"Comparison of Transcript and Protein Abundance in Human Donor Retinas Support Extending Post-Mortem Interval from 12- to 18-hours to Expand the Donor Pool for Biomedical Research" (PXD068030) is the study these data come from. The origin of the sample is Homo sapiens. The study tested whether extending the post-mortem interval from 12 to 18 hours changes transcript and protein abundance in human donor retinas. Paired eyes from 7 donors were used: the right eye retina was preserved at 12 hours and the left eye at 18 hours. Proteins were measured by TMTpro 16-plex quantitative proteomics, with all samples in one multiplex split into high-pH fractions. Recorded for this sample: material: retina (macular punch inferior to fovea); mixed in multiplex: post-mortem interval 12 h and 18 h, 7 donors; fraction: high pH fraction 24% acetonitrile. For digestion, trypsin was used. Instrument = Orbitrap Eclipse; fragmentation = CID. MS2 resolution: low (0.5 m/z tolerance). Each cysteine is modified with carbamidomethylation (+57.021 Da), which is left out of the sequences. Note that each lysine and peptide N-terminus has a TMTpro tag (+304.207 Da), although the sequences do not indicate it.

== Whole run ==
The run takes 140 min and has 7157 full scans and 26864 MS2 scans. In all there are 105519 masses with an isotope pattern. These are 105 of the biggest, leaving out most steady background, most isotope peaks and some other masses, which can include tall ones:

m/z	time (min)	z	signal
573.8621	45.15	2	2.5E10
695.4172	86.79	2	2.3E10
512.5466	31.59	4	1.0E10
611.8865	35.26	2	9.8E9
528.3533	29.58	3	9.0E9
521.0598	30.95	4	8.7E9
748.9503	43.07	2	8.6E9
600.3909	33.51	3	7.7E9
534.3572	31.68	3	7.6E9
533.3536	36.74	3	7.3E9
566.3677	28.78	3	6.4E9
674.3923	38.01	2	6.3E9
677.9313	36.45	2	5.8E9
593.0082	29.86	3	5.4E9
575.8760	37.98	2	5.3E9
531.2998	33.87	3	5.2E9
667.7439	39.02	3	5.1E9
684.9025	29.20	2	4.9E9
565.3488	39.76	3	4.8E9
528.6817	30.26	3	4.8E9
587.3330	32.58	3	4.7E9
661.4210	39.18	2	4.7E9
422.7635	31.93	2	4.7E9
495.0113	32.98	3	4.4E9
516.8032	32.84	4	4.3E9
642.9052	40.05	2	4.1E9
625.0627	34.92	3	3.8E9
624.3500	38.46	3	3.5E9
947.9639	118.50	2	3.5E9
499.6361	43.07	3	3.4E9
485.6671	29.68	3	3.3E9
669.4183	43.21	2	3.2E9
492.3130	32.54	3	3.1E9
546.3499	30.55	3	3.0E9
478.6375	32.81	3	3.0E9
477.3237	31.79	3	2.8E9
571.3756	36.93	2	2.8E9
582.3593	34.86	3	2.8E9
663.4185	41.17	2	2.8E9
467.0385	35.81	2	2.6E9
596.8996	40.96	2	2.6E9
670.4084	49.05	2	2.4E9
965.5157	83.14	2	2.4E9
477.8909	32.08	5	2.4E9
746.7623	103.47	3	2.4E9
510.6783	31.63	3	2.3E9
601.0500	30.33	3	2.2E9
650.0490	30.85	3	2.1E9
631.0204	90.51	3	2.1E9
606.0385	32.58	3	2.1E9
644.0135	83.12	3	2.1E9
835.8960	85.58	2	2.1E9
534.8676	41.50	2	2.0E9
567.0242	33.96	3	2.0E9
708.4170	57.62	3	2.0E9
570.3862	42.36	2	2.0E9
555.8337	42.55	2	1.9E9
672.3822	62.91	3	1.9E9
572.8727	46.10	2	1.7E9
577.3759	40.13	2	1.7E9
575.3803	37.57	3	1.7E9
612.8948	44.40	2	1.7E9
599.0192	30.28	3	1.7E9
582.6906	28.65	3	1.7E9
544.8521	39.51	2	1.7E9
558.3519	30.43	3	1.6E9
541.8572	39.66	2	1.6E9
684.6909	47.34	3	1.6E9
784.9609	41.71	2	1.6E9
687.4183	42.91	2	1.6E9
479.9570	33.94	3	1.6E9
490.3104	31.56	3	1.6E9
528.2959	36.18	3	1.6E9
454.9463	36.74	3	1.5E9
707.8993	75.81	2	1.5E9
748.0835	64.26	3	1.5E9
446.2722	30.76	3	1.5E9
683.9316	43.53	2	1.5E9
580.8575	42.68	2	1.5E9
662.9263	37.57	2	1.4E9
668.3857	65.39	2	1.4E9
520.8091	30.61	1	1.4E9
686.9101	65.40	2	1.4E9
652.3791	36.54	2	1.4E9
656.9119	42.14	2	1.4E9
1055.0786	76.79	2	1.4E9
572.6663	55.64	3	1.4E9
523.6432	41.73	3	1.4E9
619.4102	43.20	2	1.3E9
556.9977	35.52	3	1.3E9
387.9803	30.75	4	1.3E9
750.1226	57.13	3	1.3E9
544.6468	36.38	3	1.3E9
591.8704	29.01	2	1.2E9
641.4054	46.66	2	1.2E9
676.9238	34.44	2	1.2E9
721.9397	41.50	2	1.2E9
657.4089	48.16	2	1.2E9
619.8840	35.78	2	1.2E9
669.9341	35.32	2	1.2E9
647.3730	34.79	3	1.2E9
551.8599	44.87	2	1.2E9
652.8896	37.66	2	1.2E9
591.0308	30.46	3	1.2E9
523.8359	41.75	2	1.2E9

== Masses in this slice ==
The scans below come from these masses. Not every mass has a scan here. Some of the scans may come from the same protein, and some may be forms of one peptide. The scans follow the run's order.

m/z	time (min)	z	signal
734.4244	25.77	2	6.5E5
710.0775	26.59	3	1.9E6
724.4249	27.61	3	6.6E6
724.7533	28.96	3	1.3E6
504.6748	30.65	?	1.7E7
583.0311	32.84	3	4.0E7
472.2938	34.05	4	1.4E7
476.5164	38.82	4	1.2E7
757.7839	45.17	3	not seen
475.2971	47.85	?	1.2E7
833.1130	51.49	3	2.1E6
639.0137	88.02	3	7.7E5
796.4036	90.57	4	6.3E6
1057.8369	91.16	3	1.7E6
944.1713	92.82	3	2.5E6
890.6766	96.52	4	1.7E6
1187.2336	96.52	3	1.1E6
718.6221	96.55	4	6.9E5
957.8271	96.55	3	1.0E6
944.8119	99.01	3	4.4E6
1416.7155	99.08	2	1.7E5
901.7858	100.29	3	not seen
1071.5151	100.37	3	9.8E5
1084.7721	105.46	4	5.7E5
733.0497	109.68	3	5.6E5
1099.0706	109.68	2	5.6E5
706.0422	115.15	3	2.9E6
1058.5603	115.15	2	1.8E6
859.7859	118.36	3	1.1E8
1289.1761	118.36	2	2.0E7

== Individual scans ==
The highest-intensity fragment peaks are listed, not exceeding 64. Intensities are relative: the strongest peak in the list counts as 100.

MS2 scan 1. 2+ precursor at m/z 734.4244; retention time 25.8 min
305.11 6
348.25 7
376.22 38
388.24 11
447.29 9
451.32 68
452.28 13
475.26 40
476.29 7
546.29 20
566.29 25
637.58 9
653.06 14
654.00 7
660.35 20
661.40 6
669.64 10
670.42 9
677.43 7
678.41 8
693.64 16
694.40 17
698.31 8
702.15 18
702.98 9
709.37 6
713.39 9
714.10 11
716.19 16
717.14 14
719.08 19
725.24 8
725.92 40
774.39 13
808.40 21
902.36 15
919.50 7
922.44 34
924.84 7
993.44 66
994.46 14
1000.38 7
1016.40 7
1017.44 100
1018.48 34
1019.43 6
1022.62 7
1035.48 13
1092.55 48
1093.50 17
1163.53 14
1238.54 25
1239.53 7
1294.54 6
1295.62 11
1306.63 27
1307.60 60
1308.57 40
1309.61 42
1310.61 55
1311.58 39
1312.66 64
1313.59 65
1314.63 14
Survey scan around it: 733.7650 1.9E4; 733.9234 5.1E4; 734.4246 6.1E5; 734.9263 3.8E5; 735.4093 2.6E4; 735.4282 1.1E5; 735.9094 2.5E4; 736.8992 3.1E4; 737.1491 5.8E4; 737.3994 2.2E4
Ion assignments:
451.32  y1 +K
566.29  y2 +D
694.40  y3 +Q
808.40  y4 +N
922.44  y5 +N
993.44  y6 +A
1092.55  y7 +V
376.22  b1 +A
475.26  b2 +V
546.29  b3 +A
660.35  b4 +N
774.39  b5 +N
902.36  b6 +Q
1017.44  b7 +D
677.43  y3-NH3
1000.38  b7-NH3
348.25  a1
447.29  a2
725.24  precursor-H2O^2
452.28  y1 13C
476.29  b2 13C
661.40  b4 13C
994.46  y6 13C
1018.48  b7 13C
1093.50  y7 13C
Sequence: AVANNQDK
Confidence in the match: near certain

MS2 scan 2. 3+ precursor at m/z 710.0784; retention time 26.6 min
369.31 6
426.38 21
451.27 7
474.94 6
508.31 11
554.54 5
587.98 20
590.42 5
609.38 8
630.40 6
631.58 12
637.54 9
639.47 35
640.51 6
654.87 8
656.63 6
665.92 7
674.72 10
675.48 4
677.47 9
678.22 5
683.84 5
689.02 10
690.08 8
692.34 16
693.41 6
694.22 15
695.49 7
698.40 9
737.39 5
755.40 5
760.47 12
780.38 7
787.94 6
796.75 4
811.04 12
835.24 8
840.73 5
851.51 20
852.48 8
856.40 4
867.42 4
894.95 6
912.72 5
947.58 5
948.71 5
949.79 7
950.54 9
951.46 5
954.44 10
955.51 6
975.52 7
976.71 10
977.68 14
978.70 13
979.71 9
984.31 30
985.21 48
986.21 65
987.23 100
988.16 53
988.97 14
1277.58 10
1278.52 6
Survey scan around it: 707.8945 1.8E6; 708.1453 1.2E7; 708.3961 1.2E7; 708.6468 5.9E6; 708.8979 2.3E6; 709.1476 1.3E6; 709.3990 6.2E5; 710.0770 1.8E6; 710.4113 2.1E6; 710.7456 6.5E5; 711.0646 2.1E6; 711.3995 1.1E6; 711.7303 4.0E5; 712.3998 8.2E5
Ion assignments:
451.27  y1 +K
508.31  y2 +G
609.38  y3 +T
780.38  y5 +GN
867.42  y6 +S
954.44  y7 +S
1277.58  y10 +PPE
639.47  y10^2
737.39  b1 +K
369.31  b1^2
851.51  b2 +N
426.38  b2^2
948.71  b3 +P
474.94  b3^2
587.98  b5^2 +PE
631.58  b6^2 +S
674.72  b7^2 +S
760.47  b9^2 +GN
811.04  b10^2 +T
852.48  b2 13C
955.51  y7 13C
1278.52  y10 13C
Sequence: KNPPESSGNTGK
Confidence in the match: near certain

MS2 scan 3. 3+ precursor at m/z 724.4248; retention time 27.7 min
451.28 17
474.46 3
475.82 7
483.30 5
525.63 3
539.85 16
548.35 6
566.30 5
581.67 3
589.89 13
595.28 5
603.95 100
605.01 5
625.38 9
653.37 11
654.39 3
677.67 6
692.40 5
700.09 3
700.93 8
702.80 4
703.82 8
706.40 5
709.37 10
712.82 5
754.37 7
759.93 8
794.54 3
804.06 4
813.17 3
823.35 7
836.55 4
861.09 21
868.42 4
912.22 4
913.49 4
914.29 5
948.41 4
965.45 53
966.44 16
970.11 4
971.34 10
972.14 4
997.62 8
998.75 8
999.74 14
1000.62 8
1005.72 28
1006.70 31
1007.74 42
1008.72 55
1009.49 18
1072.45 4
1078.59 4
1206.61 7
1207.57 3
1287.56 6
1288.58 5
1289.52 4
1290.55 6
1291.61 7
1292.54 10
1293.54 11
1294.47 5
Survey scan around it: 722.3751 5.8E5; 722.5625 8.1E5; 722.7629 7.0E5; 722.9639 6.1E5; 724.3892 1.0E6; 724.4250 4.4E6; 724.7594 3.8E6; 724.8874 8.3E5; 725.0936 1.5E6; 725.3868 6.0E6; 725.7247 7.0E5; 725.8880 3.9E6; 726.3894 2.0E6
Ion assignments:
451.28  y1 +K
566.30  y2 +D
653.37  y3 +S
754.37  y4 +T
868.42  y5 +N
965.45  y6 +P
483.30  y6^2
836.55  b2 +KV
1078.59  b4 +NQ
539.85  b4^2
1206.61  b5 +Q
603.95  b5^2
759.93  b8^2 +PNT
861.09  b10^2 +SD
548.35  y2-H2O
654.39  y3 13C
966.44  y6 13C
1207.57  b5 13C
Sequence: KVNQQPNTSDK
Confidence in the match: near certain

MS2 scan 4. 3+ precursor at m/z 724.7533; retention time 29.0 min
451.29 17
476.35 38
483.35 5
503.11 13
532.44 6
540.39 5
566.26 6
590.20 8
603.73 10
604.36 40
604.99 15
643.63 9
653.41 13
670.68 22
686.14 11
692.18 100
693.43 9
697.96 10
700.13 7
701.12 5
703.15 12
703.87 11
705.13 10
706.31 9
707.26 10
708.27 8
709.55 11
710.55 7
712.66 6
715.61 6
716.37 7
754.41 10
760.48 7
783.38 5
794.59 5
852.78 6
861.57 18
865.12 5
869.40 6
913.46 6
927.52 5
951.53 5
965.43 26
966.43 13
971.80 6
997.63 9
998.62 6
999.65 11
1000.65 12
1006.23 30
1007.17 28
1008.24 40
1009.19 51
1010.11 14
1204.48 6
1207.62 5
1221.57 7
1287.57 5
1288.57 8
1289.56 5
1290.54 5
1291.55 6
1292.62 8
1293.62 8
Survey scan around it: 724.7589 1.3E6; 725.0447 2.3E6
Compared with scan 3, the neutral mass is about 0.99 Da heavier. Recurring here: scan 3's b5^2, b10^2, y1, y2, y3, y4, y6 and y6^2.
Ion assignments:
451.29  y1 +K
566.26  y2 +D
653.41  y3 +S
754.41  y4 +T
965.43  y6 +PN
483.35  y6^2
1221.57  y8 +QQ
951.53  b3 +KVN[Deamidated]
476.35  b3^2
540.39  b4^2 +Q
1207.62  b5 +Q
604.36  b5^2
760.48  b8^2 +PNT
861.57  b10^2 +SD
709.55  a1 or y10-H2O^2
966.43  y6 13C
Sequence: KVN[Deamidated]QQPNTSDK
Confidence in the match: near certain

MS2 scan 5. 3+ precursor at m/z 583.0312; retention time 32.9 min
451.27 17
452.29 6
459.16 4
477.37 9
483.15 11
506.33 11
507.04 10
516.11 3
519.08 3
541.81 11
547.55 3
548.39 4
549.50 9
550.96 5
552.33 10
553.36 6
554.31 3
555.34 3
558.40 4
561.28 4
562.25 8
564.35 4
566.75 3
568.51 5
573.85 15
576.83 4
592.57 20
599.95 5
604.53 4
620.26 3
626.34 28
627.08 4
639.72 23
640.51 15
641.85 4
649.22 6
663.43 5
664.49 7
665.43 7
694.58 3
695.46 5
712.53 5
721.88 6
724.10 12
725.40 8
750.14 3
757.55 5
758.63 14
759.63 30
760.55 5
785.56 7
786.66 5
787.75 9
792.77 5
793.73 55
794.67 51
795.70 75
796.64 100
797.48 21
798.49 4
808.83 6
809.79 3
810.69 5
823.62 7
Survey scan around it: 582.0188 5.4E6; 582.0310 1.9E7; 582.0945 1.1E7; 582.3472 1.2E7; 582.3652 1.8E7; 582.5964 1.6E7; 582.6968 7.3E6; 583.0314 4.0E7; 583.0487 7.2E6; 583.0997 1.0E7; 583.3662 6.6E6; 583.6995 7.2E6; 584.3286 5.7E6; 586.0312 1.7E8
Ion assignments:
451.27  y1 +K
564.35  y2 +L
665.43  y3 +T
477.37  b3^2 +SKE
541.81  b4^2 +E
592.57  b5^2 +T
796.64  a2
452.29  y1 13C
Sequence: SKEETLK
Confidence in the match: very likely

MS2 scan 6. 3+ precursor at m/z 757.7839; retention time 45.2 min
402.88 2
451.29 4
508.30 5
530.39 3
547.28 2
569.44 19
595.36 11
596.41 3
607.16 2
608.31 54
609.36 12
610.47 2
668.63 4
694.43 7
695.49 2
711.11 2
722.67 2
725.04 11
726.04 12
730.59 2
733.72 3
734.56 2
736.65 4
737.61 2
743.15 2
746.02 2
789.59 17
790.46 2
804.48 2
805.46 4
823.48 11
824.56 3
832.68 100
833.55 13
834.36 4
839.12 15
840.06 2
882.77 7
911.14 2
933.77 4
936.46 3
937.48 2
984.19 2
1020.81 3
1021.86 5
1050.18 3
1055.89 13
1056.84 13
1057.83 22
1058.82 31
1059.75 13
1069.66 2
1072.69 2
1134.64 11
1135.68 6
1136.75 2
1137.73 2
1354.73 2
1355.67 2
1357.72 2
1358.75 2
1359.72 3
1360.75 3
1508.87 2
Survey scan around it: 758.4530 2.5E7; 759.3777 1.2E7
Ion assignments:
451.29  y1 +K
508.30  y2 +G
595.36  y3 +S
694.43  y4 +V
823.48  y5 +E
936.46  y6 +I
1134.64  y8 +PT
832.68  y10^2 +PK
933.77  y12^2 +SD
608.31  b3 +TSD
569.44  b5^2 +PK
668.63  b7^2 +PT
725.04  b8^2 +I
789.59  b9^2 +E
839.12  b10^2 +V
882.77  b11^2 +S
911.14  b12^2 +G
805.46  y5-H2O
596.41  y3 13C
609.36  b3 13C
695.49  y4 13C
824.56  y5 13C
937.48  y6 13C
1135.68  y8 13C
Sequence: TSDPKPTIEVSGK
Confidence in the match: near certain

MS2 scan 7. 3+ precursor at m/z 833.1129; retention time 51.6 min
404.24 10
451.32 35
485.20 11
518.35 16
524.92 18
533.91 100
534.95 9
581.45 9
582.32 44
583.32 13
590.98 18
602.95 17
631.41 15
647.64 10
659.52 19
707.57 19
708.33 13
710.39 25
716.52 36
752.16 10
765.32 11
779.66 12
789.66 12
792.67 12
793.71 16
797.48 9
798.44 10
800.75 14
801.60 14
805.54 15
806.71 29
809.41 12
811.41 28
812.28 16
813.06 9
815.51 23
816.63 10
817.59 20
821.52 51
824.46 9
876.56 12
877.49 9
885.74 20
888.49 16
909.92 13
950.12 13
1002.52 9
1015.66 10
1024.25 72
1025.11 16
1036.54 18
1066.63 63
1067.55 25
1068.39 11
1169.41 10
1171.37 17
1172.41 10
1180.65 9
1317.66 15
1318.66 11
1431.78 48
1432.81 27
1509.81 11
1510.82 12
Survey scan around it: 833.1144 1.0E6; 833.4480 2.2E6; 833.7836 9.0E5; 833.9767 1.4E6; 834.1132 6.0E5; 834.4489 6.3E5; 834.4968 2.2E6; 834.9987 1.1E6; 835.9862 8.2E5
Ion assignments:
451.32  y1 +K
582.32  y2 +M
710.39  y3 +Q
811.41  y4 +T
1066.63  y7 +PGT
533.91  y7^2
1180.65  y8 +N
590.98  y8^2
647.64  y9^2 +L
805.54  y12^2 +NSD
404.24  b1 +V
518.35  b2 +N
817.59  b5 +PTT
888.49  b6 +A
1002.52  b7 +N
602.95  b9^2 +SD
1317.66  b10 +L
659.52  b10^2
1431.78  b11 +N
793.71  b13^2 +PG
1024.25  b17^2
707.57  b11-H2O^2
1510.82  b12-H2O
716.52  b11^2 or b4
583.32  y2 13C
812.28  y4 13C
1067.55  y7 13C
1318.66  b10 13C
1432.81  b11 13C
Sequence: VNPTTANSDLNPGTTQMK
Confidence in the match: near certain

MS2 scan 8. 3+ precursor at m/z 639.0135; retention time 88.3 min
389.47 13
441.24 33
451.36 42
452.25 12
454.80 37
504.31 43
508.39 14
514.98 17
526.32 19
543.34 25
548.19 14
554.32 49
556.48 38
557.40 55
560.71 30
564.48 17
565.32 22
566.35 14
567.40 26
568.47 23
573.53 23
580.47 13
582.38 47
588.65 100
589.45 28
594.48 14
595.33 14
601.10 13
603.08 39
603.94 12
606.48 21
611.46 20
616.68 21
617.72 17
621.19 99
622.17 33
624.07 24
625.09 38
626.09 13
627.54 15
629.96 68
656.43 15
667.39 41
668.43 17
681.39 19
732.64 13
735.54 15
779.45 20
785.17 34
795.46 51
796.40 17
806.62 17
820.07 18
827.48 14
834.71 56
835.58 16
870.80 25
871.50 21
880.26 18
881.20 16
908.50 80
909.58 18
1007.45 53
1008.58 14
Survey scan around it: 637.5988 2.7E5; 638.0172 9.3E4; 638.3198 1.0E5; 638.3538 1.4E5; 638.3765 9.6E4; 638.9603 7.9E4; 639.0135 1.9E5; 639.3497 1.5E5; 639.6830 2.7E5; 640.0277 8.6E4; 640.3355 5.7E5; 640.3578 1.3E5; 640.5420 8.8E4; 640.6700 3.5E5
Ion assignments:
441.24  y3 +HER
554.32  y4 +I
667.39  y5 +L
795.46  y6 +Q
908.50  y7 +L
454.80  y7^2
567.40  b2 +DF
779.45  b4 +PD
1007.45  b6 +EV
625.09  b8^2 +LQ
681.39  b9^2 +L
806.62  b11^2 +IH
504.31  y8^2 or b6^2
668.43  y5 13C
796.40  y6 13C
909.58  y7 13C
1008.58  b6 13C
Sequence: DFPDEVLQLIHER
Confidence in the match: near certain

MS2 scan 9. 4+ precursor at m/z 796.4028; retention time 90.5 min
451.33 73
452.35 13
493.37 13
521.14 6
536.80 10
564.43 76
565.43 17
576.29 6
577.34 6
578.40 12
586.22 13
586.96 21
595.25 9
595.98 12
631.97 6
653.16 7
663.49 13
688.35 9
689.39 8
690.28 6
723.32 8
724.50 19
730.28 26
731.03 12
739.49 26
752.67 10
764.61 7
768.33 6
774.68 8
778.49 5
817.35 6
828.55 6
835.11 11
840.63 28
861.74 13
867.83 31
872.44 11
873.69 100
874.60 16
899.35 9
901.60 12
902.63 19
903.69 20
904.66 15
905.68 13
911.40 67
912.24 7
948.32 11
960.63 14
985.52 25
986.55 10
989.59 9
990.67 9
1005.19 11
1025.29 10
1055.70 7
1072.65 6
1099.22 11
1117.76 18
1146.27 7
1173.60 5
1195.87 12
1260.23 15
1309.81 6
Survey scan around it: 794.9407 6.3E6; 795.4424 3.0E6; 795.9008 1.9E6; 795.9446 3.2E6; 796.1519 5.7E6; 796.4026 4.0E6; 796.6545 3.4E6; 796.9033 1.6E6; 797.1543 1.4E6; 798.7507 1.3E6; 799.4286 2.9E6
Ion assignments:
451.33  y1 +K
564.43  y2 +L
663.49  y3 +V
631.97  y9^2
817.35  y12^2 +EEL
867.83  y13^2 +T
1005.19  y15^2 +NC
1055.70  y16^2 +T
1099.22  y17^2 +S
872.44  b5
985.52  b6 +I
1072.65  b7 +S
1173.60  b8 +T
960.63  b14^2
1025.29  b15^2 +E
1117.76  b17^2 +NA
1146.27  b18^2 +G
1195.87  b19^2 +V
1260.23  b20^2 +E
1309.81  b21^2 +V
723.32  b4-H2O
873.69  y5-H2O or b21^3
948.32  y14^2 or y6
452.35  y1 13C
565.43  y2 13C
986.55  b6 13C
Sequence: SFDSMISTNCTEELENAGVEVLK via the M+1 peak
Confidence in the match: near certain

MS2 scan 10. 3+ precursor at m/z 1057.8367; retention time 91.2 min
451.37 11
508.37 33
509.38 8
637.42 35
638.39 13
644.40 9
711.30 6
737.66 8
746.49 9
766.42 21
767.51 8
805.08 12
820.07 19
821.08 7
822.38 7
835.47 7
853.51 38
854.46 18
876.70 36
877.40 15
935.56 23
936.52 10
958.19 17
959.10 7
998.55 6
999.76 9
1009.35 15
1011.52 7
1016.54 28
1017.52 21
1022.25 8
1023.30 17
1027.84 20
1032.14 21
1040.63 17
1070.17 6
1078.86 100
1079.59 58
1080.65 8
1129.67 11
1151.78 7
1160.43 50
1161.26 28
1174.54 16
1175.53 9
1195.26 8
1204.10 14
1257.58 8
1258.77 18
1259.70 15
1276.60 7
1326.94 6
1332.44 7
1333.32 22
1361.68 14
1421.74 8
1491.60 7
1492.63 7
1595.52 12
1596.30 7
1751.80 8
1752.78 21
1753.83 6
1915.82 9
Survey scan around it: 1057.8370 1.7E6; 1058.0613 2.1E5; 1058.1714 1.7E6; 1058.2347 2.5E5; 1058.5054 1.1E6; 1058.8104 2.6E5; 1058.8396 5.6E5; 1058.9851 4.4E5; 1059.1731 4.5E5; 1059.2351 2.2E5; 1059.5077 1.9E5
Ion assignments:
451.37  y1 +K
508.37  y2 +G
637.42  y3 +E
766.42  y4 +E
853.51  y5 +S
1016.54  y6 +Y
1129.67  y7 +L
999.76  y14^2
1011.52  b6
1174.54  b7 +Y
1491.60  b10 +TTD
746.49  b10^2
820.07  b11^2 +F
1751.80  b12 +I
876.70  b12^2
958.19  b13^2 +Y
1022.25  b14^2 +Q
1078.86  b15^2 +L
1160.43  b16^2 +Y
835.47  y5-H2O
998.55  y6-H2O
509.38  y2 13C
638.39  y3 13C
854.46  y5 13C
1017.52  y6 13C
1175.53  b7 13C
1492.63  b10 13C
Sequence: ESCSENYTTDFIYQLYSEEGK
Confidence in the match: near certain

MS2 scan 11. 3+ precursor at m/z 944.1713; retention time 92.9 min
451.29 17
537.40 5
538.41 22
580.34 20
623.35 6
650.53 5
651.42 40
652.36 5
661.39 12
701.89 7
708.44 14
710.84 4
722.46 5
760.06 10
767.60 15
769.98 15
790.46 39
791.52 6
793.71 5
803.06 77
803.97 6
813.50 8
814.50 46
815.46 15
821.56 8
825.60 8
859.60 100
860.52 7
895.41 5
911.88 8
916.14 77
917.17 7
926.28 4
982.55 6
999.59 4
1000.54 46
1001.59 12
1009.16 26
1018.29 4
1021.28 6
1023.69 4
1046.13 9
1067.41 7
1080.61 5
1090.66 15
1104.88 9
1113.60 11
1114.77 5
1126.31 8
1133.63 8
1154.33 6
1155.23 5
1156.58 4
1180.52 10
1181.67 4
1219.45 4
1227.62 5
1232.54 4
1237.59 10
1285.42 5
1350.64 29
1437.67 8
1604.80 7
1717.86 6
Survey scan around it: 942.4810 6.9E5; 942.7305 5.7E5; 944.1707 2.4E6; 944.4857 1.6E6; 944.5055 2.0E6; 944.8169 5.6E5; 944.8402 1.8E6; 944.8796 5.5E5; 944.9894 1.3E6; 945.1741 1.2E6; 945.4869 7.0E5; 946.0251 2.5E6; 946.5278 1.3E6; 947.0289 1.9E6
Ion assignments:
451.29  y1 +K
580.34  y2 +E
651.42  y3 +A
814.50  y4 +Y
1000.54  y6 +N[Deamidated]A
1113.60  y7 +L
895.41  y13^2
1021.28  y16^2 +PGP
661.39  b4
790.46  b5 +E
1156.58  b9
710.84  b11^2 +TY
767.60  b12^2 +L
1604.80  b13 +A
803.06  b13^2
1717.86  b14 +L
859.60  b14^2
916.14  b15^2 +L
1009.16  b17^2 +N[Deamidated]A
1090.66  b18^2 +Y
1126.31  b19^2 +A
982.55  y6-H2O
701.89  b11-H2O^2
652.36  y3 13C
791.52  b5 13C
815.46  y4 13C
1001.59  y6 13C
1114.77  y7 13C
Sequence: DAGIEPGPDTYLALLN[Deamidated]AYAEK
Confidence in the match: very likely

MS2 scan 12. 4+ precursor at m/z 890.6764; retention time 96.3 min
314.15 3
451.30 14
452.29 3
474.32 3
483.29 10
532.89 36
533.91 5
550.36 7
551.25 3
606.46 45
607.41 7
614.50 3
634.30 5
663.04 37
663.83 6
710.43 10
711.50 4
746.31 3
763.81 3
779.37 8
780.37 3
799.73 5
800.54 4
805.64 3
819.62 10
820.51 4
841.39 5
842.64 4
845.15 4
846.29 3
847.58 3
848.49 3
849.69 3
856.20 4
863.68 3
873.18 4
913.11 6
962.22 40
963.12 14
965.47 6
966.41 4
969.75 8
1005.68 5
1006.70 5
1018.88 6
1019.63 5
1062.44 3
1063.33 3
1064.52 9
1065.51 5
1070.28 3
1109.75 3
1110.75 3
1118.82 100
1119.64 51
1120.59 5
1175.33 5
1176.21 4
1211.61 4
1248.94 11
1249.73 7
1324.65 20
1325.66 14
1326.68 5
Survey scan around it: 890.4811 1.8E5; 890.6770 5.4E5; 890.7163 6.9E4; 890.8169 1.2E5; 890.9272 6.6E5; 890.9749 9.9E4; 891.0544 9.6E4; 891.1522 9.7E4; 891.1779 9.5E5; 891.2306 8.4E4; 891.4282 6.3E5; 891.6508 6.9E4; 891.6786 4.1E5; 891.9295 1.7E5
Ion assignments:
451.30  y1 +K
550.36  y2 +V
710.43  y3 +C
841.39  y4 +M
962.22  y13^2
1005.68  y14^2 +S
1118.82  y16^2 +PE
1248.94  y18^2 +FL
779.37  b5
965.47  b6 +W
483.29  b6^2
1064.52  b7 +V
532.89  b7^2
1211.61  b8 +F
606.46  b8^2
1324.65  b9 +L
663.04  b9^2
819.62  b12^2 +PES
452.29  y1 13C
551.25  y2 13C
711.50  y3 13C
780.37  b5 13C
966.41  b6 13C
1065.51  b7 13C
1325.66  b9 13C
Sequence: ACGADWVFLPESPPEEGWEEQMCVK
Confidence in the match: near certain

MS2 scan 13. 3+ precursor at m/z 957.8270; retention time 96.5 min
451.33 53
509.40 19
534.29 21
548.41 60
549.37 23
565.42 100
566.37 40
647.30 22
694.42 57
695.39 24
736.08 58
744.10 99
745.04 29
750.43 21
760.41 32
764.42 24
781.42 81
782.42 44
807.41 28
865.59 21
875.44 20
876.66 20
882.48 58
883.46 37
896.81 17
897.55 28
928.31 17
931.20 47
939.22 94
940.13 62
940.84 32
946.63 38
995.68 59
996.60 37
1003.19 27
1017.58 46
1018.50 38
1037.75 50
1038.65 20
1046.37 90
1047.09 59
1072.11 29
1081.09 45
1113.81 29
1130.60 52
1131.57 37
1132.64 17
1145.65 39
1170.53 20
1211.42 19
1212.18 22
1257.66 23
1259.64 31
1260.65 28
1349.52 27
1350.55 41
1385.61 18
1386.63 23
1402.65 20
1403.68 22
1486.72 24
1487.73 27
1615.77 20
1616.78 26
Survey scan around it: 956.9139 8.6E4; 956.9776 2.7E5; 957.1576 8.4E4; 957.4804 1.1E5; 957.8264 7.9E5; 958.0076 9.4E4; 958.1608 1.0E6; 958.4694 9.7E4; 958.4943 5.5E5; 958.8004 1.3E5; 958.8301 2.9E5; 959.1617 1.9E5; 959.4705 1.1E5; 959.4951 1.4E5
Ion assignments:
451.33  y1 +K
565.42  y2 +N
694.42  y3 +E
781.42  y4 +S
882.48  y5 +T
1385.61  y9
807.41  y11^2 +NI
928.31  y13^2 +IE
1170.53  y18^2
647.30  b3 +NNN
760.41  b4 +I
875.44  b5 +D
946.63  b6 +A
1017.58  b7 +A
509.40  b7^2
1130.60  b8 +I
1259.64  b9 +E
1486.72  b11 +NI
744.10  b11^2
1615.77  b12 +E
865.59  b13^2 +N
939.22  b14^2 +M[Oxidation]
1046.37  b16^2 +LT
1211.42  b19^2 +SEN
764.42  y4-NH3
995.68  y6 or b15^2
566.37  y2 13C
695.39  y3 13C
782.42  y4 13C
883.46  y5 13C
1131.57  b8 13C
1260.65  b9 13C
1487.73  b11 13C
Sequence: NNNIDAAIENIENM[Oxidation]LTSENK
Confidence in the match: near certain

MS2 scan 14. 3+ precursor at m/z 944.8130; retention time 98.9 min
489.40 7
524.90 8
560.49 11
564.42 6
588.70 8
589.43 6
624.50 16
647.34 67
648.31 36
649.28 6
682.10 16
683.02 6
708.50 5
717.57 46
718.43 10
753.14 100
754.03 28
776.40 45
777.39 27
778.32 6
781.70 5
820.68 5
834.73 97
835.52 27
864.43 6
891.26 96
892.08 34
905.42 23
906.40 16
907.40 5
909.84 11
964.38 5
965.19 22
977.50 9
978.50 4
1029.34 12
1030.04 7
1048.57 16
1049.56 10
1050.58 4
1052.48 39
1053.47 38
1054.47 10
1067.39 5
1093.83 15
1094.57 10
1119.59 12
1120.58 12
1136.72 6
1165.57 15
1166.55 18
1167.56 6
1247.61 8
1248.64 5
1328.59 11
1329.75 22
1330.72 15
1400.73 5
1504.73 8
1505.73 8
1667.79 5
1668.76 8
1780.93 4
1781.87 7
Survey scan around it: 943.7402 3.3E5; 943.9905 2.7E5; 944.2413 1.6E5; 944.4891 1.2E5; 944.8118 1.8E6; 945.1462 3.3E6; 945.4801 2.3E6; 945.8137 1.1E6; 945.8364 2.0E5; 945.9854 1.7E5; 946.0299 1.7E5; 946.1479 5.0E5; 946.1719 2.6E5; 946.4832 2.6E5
Ion assignments:
647.34  y5
776.40  y6 +E
905.42  y7 +E
1052.48  y8 +F
1165.57  y9 +I
1328.59  y10 +Y
489.40  b2 +LA
864.43  b6
977.50  b7 +L
1048.57  b8 +A
524.90  b8^2
1119.59  b9 +A
560.49  b9^2
1247.61  b11 +GA
624.50  b11^2
682.10  b12^2 +D
717.57  b13^2 +A
1504.73  b14 +A
753.14  b14^2
1667.79  b15 +Y
834.73  b15^2
1780.93  b16 +I
891.26  b16^2
964.38  b17^2 +F
1029.34  b18^2 +E
1093.83  b19^2 +E
1329.75  b23^2
708.50  b13-H2O^2
648.31  y5 13C
777.39  y6 13C
906.40  y7 13C
978.50  b7 13C
1049.56  b8 13C
1248.64  b11 13C
1505.73  b14 13C
Sequence: LANM[Oxidation]GGLAAGADAAYIFEEPFDIR
Confidence in the match: near certain

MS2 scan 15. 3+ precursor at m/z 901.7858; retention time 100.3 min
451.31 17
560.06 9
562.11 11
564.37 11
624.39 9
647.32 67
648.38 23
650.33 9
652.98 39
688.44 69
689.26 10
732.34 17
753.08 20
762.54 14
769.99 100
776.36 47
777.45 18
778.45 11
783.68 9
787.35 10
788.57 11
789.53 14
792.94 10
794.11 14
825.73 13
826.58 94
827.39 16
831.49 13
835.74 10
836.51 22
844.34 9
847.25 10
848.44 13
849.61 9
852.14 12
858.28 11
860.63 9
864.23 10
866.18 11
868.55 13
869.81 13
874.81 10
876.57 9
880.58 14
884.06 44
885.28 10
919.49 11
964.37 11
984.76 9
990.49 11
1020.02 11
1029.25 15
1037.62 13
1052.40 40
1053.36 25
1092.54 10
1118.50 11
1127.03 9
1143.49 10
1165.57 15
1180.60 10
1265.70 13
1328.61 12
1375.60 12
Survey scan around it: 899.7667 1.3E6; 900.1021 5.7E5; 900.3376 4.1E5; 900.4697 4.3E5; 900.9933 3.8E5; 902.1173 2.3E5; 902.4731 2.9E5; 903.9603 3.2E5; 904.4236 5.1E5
Compared with scan 14, the neutral mass is about 129.08 Da lighter. Shared peaks include scan 14's y5, y6, y8, y9 and y10. Moved by the same mass, divided by the ion's charge: that scan's b7 to 848.44 (b6 here), b8 to 919.49 (b7 here), b9 to 990.49 (b8 here), b11 to 1118.50 (b10 here), b13^2 to 652.98 (b12^2 here).
Ion assignments:
647.32  y5
776.36  y6 +E
1052.40  y8 +FE
1165.57  y9 +I
1328.61  y10 +Y
848.44  b6
919.49  b7 +A
990.49  b8 +A
1118.50  b10 +GA
652.98  b12^2 +DA
1375.60  b13 +A
688.44  b13^2
769.99  b14^2 +Y
826.58  b15^2 +I
964.37  b17^2 +FE
1029.25  b18^2 +E
884.06  y16-H2O^2
831.49  b6-NH3
648.38  y5 13C
777.45  y6 13C
849.61  b6 13C
1053.36  y8 13C
Sequence: ANMGGLAAGADAAYIFEEPFDIR
Confidence in the match: very likely

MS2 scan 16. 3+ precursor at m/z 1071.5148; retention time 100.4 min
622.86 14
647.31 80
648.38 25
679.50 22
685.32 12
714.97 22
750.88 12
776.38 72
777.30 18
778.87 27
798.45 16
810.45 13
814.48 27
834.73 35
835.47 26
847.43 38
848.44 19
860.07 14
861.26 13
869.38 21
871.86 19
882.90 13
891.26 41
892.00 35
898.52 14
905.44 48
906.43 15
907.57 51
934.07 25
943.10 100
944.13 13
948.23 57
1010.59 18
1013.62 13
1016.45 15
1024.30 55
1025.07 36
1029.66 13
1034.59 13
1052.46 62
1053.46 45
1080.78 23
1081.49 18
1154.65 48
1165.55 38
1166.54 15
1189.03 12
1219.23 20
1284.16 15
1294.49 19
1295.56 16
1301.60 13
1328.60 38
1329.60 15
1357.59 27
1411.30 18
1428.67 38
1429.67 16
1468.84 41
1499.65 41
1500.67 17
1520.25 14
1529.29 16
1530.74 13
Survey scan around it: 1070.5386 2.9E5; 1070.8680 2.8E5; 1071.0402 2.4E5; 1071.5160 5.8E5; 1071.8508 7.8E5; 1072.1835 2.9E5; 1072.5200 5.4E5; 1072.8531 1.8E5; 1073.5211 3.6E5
Compared with scan 14, this peptide measures about 380.11 Da heavier. The peaks in common include scan 14's y5, y6, y7, y8, y9 and y10. Shifted by that mass, divided by the ion's charge: that scan's b2 to 869.38 (b5 here), b7 to 1357.59 (b10 here), b8 to 1428.67 (b11 here), b9 to 1499.65 (b12 here), b11^2 to 814.48 (b14^2 here).
Ion assignments:
647.31  y5
776.38  y6 +E
905.44  y7 +E
1052.46  y8 +F
1165.55  y9 +I
1328.60  y10 +Y
1013.62  y19^2
685.32  b3 +CGY
798.45  b4 +L
869.38  b5 +A
1357.59  b10
1428.67  b11 +A
1499.65  b12 +A
778.87  b13^2 +G
814.48  b14^2 +A
871.86  b15^2 +D
907.57  b16^2 +A
943.10  b17^2 +A
1024.30  b18^2 +Y
1081.49  b19^2 +I
1154.65  b20^2 +F
1219.23  b21^2 +E
898.52  b16-H2O^2
934.07  b17-H2O^2
648.38  y5 13C
777.30  y6 13C
906.43  y7 13C
1053.46  y8 13C
1166.54  y9 13C
1329.60  y10 13C
1429.67  b11 13C
1500.67  b12 13C
Sequence: CGYLANM[Oxidation]GGLAAGADAAYIFEEPFDIR
Confidence in the match: near certain

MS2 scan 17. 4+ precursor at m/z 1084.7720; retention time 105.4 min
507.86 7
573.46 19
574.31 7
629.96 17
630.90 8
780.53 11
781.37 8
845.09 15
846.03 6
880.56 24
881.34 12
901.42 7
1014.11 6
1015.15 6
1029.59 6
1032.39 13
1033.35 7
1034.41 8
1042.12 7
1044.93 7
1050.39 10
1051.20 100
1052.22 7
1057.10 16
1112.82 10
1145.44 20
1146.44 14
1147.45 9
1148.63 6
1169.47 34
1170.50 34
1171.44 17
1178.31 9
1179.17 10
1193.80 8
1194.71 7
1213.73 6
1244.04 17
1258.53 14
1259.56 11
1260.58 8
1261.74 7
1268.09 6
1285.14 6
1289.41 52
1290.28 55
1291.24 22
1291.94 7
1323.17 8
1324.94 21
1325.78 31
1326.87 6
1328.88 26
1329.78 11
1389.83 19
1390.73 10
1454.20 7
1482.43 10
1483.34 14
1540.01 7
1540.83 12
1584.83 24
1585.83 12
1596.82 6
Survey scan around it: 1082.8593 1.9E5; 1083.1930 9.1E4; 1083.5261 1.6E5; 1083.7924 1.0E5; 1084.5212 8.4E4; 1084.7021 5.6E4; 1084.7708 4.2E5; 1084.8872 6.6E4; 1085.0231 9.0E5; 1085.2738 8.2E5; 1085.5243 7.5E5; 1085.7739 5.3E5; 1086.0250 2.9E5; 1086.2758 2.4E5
Ion assignments:
1169.47  y11
1289.41  y21^2
1324.94  y22^2 +A
1482.43  y25^2 +GEE
1540.01  y26^2 +D
901.42  b5
1032.39  b6 +M
1145.44  b7 +I
573.46  b7^2
1258.53  b8 +I
629.96  b8^2
780.53  b11^2 +DGE
880.56  b13^2 +EA
1033.35  b6 13C
1146.44  b7 13C
1259.56  b8 13C
Sequence: DYCGTMIIDGEEAPVAYTLDDTKPEGNYAAIMGF
Confidence in the match: very likely

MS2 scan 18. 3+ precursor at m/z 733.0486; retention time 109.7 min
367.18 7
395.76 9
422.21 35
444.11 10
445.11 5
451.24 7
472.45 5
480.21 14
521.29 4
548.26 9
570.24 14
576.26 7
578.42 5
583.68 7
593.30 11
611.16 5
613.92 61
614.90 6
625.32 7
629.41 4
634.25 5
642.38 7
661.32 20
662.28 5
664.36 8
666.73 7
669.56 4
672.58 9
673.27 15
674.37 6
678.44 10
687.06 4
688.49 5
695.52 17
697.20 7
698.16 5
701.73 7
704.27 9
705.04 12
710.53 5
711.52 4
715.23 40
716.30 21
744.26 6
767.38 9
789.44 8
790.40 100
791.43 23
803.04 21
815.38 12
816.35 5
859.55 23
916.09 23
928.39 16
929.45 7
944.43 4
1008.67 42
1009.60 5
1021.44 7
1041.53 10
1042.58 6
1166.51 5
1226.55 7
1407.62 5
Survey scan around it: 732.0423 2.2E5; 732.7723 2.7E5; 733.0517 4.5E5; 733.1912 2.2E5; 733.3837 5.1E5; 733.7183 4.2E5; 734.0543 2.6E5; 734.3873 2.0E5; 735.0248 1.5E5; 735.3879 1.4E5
Against scan 11, this peptide measures about 633.37 Da lighter. Recurring here: scan 11's b4, b5, b12^2, b13^2, b14^2, b15^2 and b17^2. Shifted by that mass: scan 11's y6 to 367.18 (y3 here), y7 to 480.21 (y4 here).
Ion assignments:
367.18  y3 +NAY
480.21  y4 +L
593.30  y5 +L
664.36  y6 +A
1407.62  y13
548.26  b3 +DAG
661.32  b4 +I
790.40  b5 +E
395.76  b5^2
944.43  b7 +PG
629.41  b10^2 +PDT
767.38  b12^2 +YL
803.04  b13^2 +A
859.55  b14^2 +L
916.09  b15^2 +L
1008.67  b17^2 +NA
576.26  y5-NH3
1041.53  b8 or y9
662.28  b4 13C
791.43  b5 13C
Sequence: DAGIEPGPDTYLALLNAY
Confidence in the match: near certain

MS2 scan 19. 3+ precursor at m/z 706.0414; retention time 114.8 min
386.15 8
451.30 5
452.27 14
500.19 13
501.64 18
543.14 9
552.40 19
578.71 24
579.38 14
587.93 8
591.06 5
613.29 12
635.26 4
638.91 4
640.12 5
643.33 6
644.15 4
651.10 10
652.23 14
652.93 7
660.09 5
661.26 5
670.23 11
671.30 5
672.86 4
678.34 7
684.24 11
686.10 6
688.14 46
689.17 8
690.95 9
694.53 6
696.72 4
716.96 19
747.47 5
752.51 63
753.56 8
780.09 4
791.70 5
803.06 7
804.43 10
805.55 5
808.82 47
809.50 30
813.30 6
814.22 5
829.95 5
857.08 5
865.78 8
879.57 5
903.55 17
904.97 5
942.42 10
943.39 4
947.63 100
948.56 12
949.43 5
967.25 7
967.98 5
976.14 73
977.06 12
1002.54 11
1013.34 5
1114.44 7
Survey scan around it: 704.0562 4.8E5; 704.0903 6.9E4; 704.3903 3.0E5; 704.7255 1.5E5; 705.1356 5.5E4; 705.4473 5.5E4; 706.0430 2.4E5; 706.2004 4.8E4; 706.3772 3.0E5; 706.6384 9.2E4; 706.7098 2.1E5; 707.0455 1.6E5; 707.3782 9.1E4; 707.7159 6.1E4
Ion assignments:
386.15  y3 +YGF
500.19  y4 +N
613.29  y5 +L
684.24  y6 +A
813.30  y7 +E
942.42  y8 +E
1013.34  y9 +A
1114.44  y10 +T
747.47  b4
804.43  b5 +G
903.55  b6 +V
452.27  b6^2
1002.54  b7 +V
552.40  b8^2 +T
587.93  b9^2 +A
652.23  b10^2 +E
716.96  b11^2 +E
752.51  b12^2 +A
808.82  b13^2 +L
947.63  b15^2 +NY
976.14  b16^2 +G
805.55  b5 13C
943.39  y8 13C
Sequence: TIDIGVVTAEEALNYGF
Confidence in the match: very likely

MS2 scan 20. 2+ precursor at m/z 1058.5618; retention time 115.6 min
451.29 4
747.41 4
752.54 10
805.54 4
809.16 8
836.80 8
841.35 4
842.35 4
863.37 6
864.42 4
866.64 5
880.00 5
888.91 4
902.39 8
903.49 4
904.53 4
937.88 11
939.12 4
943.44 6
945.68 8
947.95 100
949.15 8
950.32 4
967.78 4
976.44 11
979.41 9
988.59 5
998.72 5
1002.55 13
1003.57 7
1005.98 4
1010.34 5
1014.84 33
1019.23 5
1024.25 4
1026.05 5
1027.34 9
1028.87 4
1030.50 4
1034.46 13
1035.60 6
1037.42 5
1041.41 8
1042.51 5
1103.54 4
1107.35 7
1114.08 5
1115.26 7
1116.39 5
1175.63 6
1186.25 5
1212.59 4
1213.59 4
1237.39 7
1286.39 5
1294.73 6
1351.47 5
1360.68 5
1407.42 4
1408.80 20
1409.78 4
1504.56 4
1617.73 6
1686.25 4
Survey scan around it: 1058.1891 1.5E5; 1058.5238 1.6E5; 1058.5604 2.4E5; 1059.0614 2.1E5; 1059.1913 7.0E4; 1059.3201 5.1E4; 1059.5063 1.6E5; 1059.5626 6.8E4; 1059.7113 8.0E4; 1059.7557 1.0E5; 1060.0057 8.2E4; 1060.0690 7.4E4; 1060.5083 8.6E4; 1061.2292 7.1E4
Ion assignments:
1213.59  y11
747.41  b4
1002.55  b7 +GVV
1103.54  b8 +T
1294.73  y12-H2O
1003.57  b7 13C
Sequence: TIDIGVVTAEEALNYGF
Confidence in the match: likely

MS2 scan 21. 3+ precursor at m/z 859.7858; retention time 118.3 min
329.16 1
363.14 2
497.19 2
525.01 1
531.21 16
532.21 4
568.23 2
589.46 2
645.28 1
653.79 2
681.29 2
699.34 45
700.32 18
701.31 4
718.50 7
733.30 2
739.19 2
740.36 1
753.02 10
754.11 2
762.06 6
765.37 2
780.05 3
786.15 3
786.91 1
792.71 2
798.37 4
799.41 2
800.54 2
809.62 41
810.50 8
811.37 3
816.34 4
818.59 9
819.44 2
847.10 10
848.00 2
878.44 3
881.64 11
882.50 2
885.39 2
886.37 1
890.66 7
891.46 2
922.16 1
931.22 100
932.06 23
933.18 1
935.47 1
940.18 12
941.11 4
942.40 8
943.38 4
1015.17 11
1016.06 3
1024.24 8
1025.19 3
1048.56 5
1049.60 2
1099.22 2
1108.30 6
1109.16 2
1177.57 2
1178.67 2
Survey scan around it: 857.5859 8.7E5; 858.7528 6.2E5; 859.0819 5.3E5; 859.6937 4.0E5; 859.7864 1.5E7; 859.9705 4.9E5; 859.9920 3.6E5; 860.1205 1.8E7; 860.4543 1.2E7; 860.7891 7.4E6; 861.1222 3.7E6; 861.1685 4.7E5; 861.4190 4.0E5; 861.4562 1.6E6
Ion assignments:
531.21  y5
699.34  y7 +PA
798.37  y8 +V
885.39  y9 +S
942.40  y10 +G
878.44  b5
1048.56  b7 +GL
1177.57  b8 +E
762.06  b11^2 +EES
818.59  b12^2 +L
847.10  b13^2 +G
890.66  b14^2 +S
940.18  b15^2 +V
1024.24  b17^2 +PA
1108.30  b19^2 +PA
753.02  b11-H2O^2
809.62  b12-H2O^2
881.64  b14-H2O^2
931.22  b15-H2O^2
1015.17  b17-H2O^2
1099.22  b19-H2O^2
532.21  y5 13C
700.32  y7 13C
799.41  y8 13C
886.37  y9 13C
943.38  y10 13C
1049.60  b7 13C
1178.67  b8 13C
Sequence: FVDVLGLEEESLGSVPAPACAL
Confidence in the match: very likely

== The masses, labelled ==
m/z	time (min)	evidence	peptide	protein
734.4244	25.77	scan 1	AVANNQDK	UCHL1
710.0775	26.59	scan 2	KNPPESSGNTGK	GPR158
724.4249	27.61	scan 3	KVNQQPNTSDK	USP14
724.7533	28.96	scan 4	KVN[Deamidated]QQPNTSDK	USP14
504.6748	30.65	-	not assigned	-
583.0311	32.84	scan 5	SKEETLK	GPR158
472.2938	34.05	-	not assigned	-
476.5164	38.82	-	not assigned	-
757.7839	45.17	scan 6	TSDPKPTIEVSGK	GSR
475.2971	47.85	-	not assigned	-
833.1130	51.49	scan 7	VNPTTANSDLNPGTTQMK	GPR158
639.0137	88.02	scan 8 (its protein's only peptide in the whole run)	DFPDEVLQLIHER	CDK5RAP1 (rests on one peptide)
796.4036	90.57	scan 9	SFDSMISTNCTEELENAGVEVLK via the M+1 peak	GSR
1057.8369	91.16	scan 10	ESCSENYTTDFIYQLYSEEGK	PFKP
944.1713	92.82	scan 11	DAGIEPGPDTYLALLN[Deamidated]AYAEK	LRPPRC
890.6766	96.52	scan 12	ACGADWVFLPESPPEEGWEEQMCVK	PFKP
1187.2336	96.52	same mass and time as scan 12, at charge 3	ACGADWVFLPESPPEEGWEEQMCVK	PFKP
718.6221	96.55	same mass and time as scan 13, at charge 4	NNNIDAAIENIENM[Oxidation]LTSENK	LRPPRC
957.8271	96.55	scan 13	NNNIDAAIENIENM[Oxidation]LTSENK	LRPPRC
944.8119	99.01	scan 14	LANM[Oxidation]GGLAAGADAAYIFEEPFDIR	PFKP
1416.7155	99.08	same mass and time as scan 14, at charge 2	LANM[Oxidation]GGLAAGADAAYIFEEPFDIR	PFKP
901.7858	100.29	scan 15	ANMGGLAAGADAAYIFEEPFDIR	PFKP
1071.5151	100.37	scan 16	CGYLANM[Oxidation]GGLAAGADAAYIFEEPFDIR	PFKP
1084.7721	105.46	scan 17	DYCGTMIIDGEEAPVAYTLDDTKPEGNYAAIMGF	MAOB
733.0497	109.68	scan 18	DAGIEPGPDTYLALLNAY	LRPPRC
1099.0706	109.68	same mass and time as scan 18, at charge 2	DAGIEPGPDTYLALLNAY	LRPPRC
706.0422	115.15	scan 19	TIDIGVVTAEEALNYGF	NDUFS2
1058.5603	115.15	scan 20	TIDIGVVTAEEALNYGF (uncertain)	NDUFS2, if the peptide is right
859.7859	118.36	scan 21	FVDVLGLEEESLGSVPAPACAL	UCHL1
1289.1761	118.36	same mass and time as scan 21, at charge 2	FVDVLGLEEESLGSVPAPACAL	UCHL1

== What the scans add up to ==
- Scans 1 and 21: 2 peptides of Ubiquitin carboxyl-terminal hydrolase isozyme L1 (UCHL1, P09936). These scans cover residues 28-49 and 98-105 of its 223 residues.
- Scans 2, 5 and 7: 3 peptides of Metabotropic glycine receptor (GPR158, Q5T848). These scans cover residues 790-808 and 981-998 of its 1215 residues.
- Scans 6 and 9: 2 peptides of Glutathione reductase, mitochondrial (GSR, P00390). These scans cover residues 177-189 and 269-291 of its 522 residues.
- Scans 10, 12, 14, 15 and 16: 5 peptides of ATP-dependent 6-phosphofructokinase, platelet type (PFKP, Q01813). These scans cover residues 231-255, 587-613 and 639-659 of its 784 residues.
- Scans 11, 13 and 18: 3 peptides of Leucine-rich PPR motif-containing protein, mitochondrial (LRPPRC, P42704). These scans cover residues 260-280 and 1190-1209 of its 1394 residues.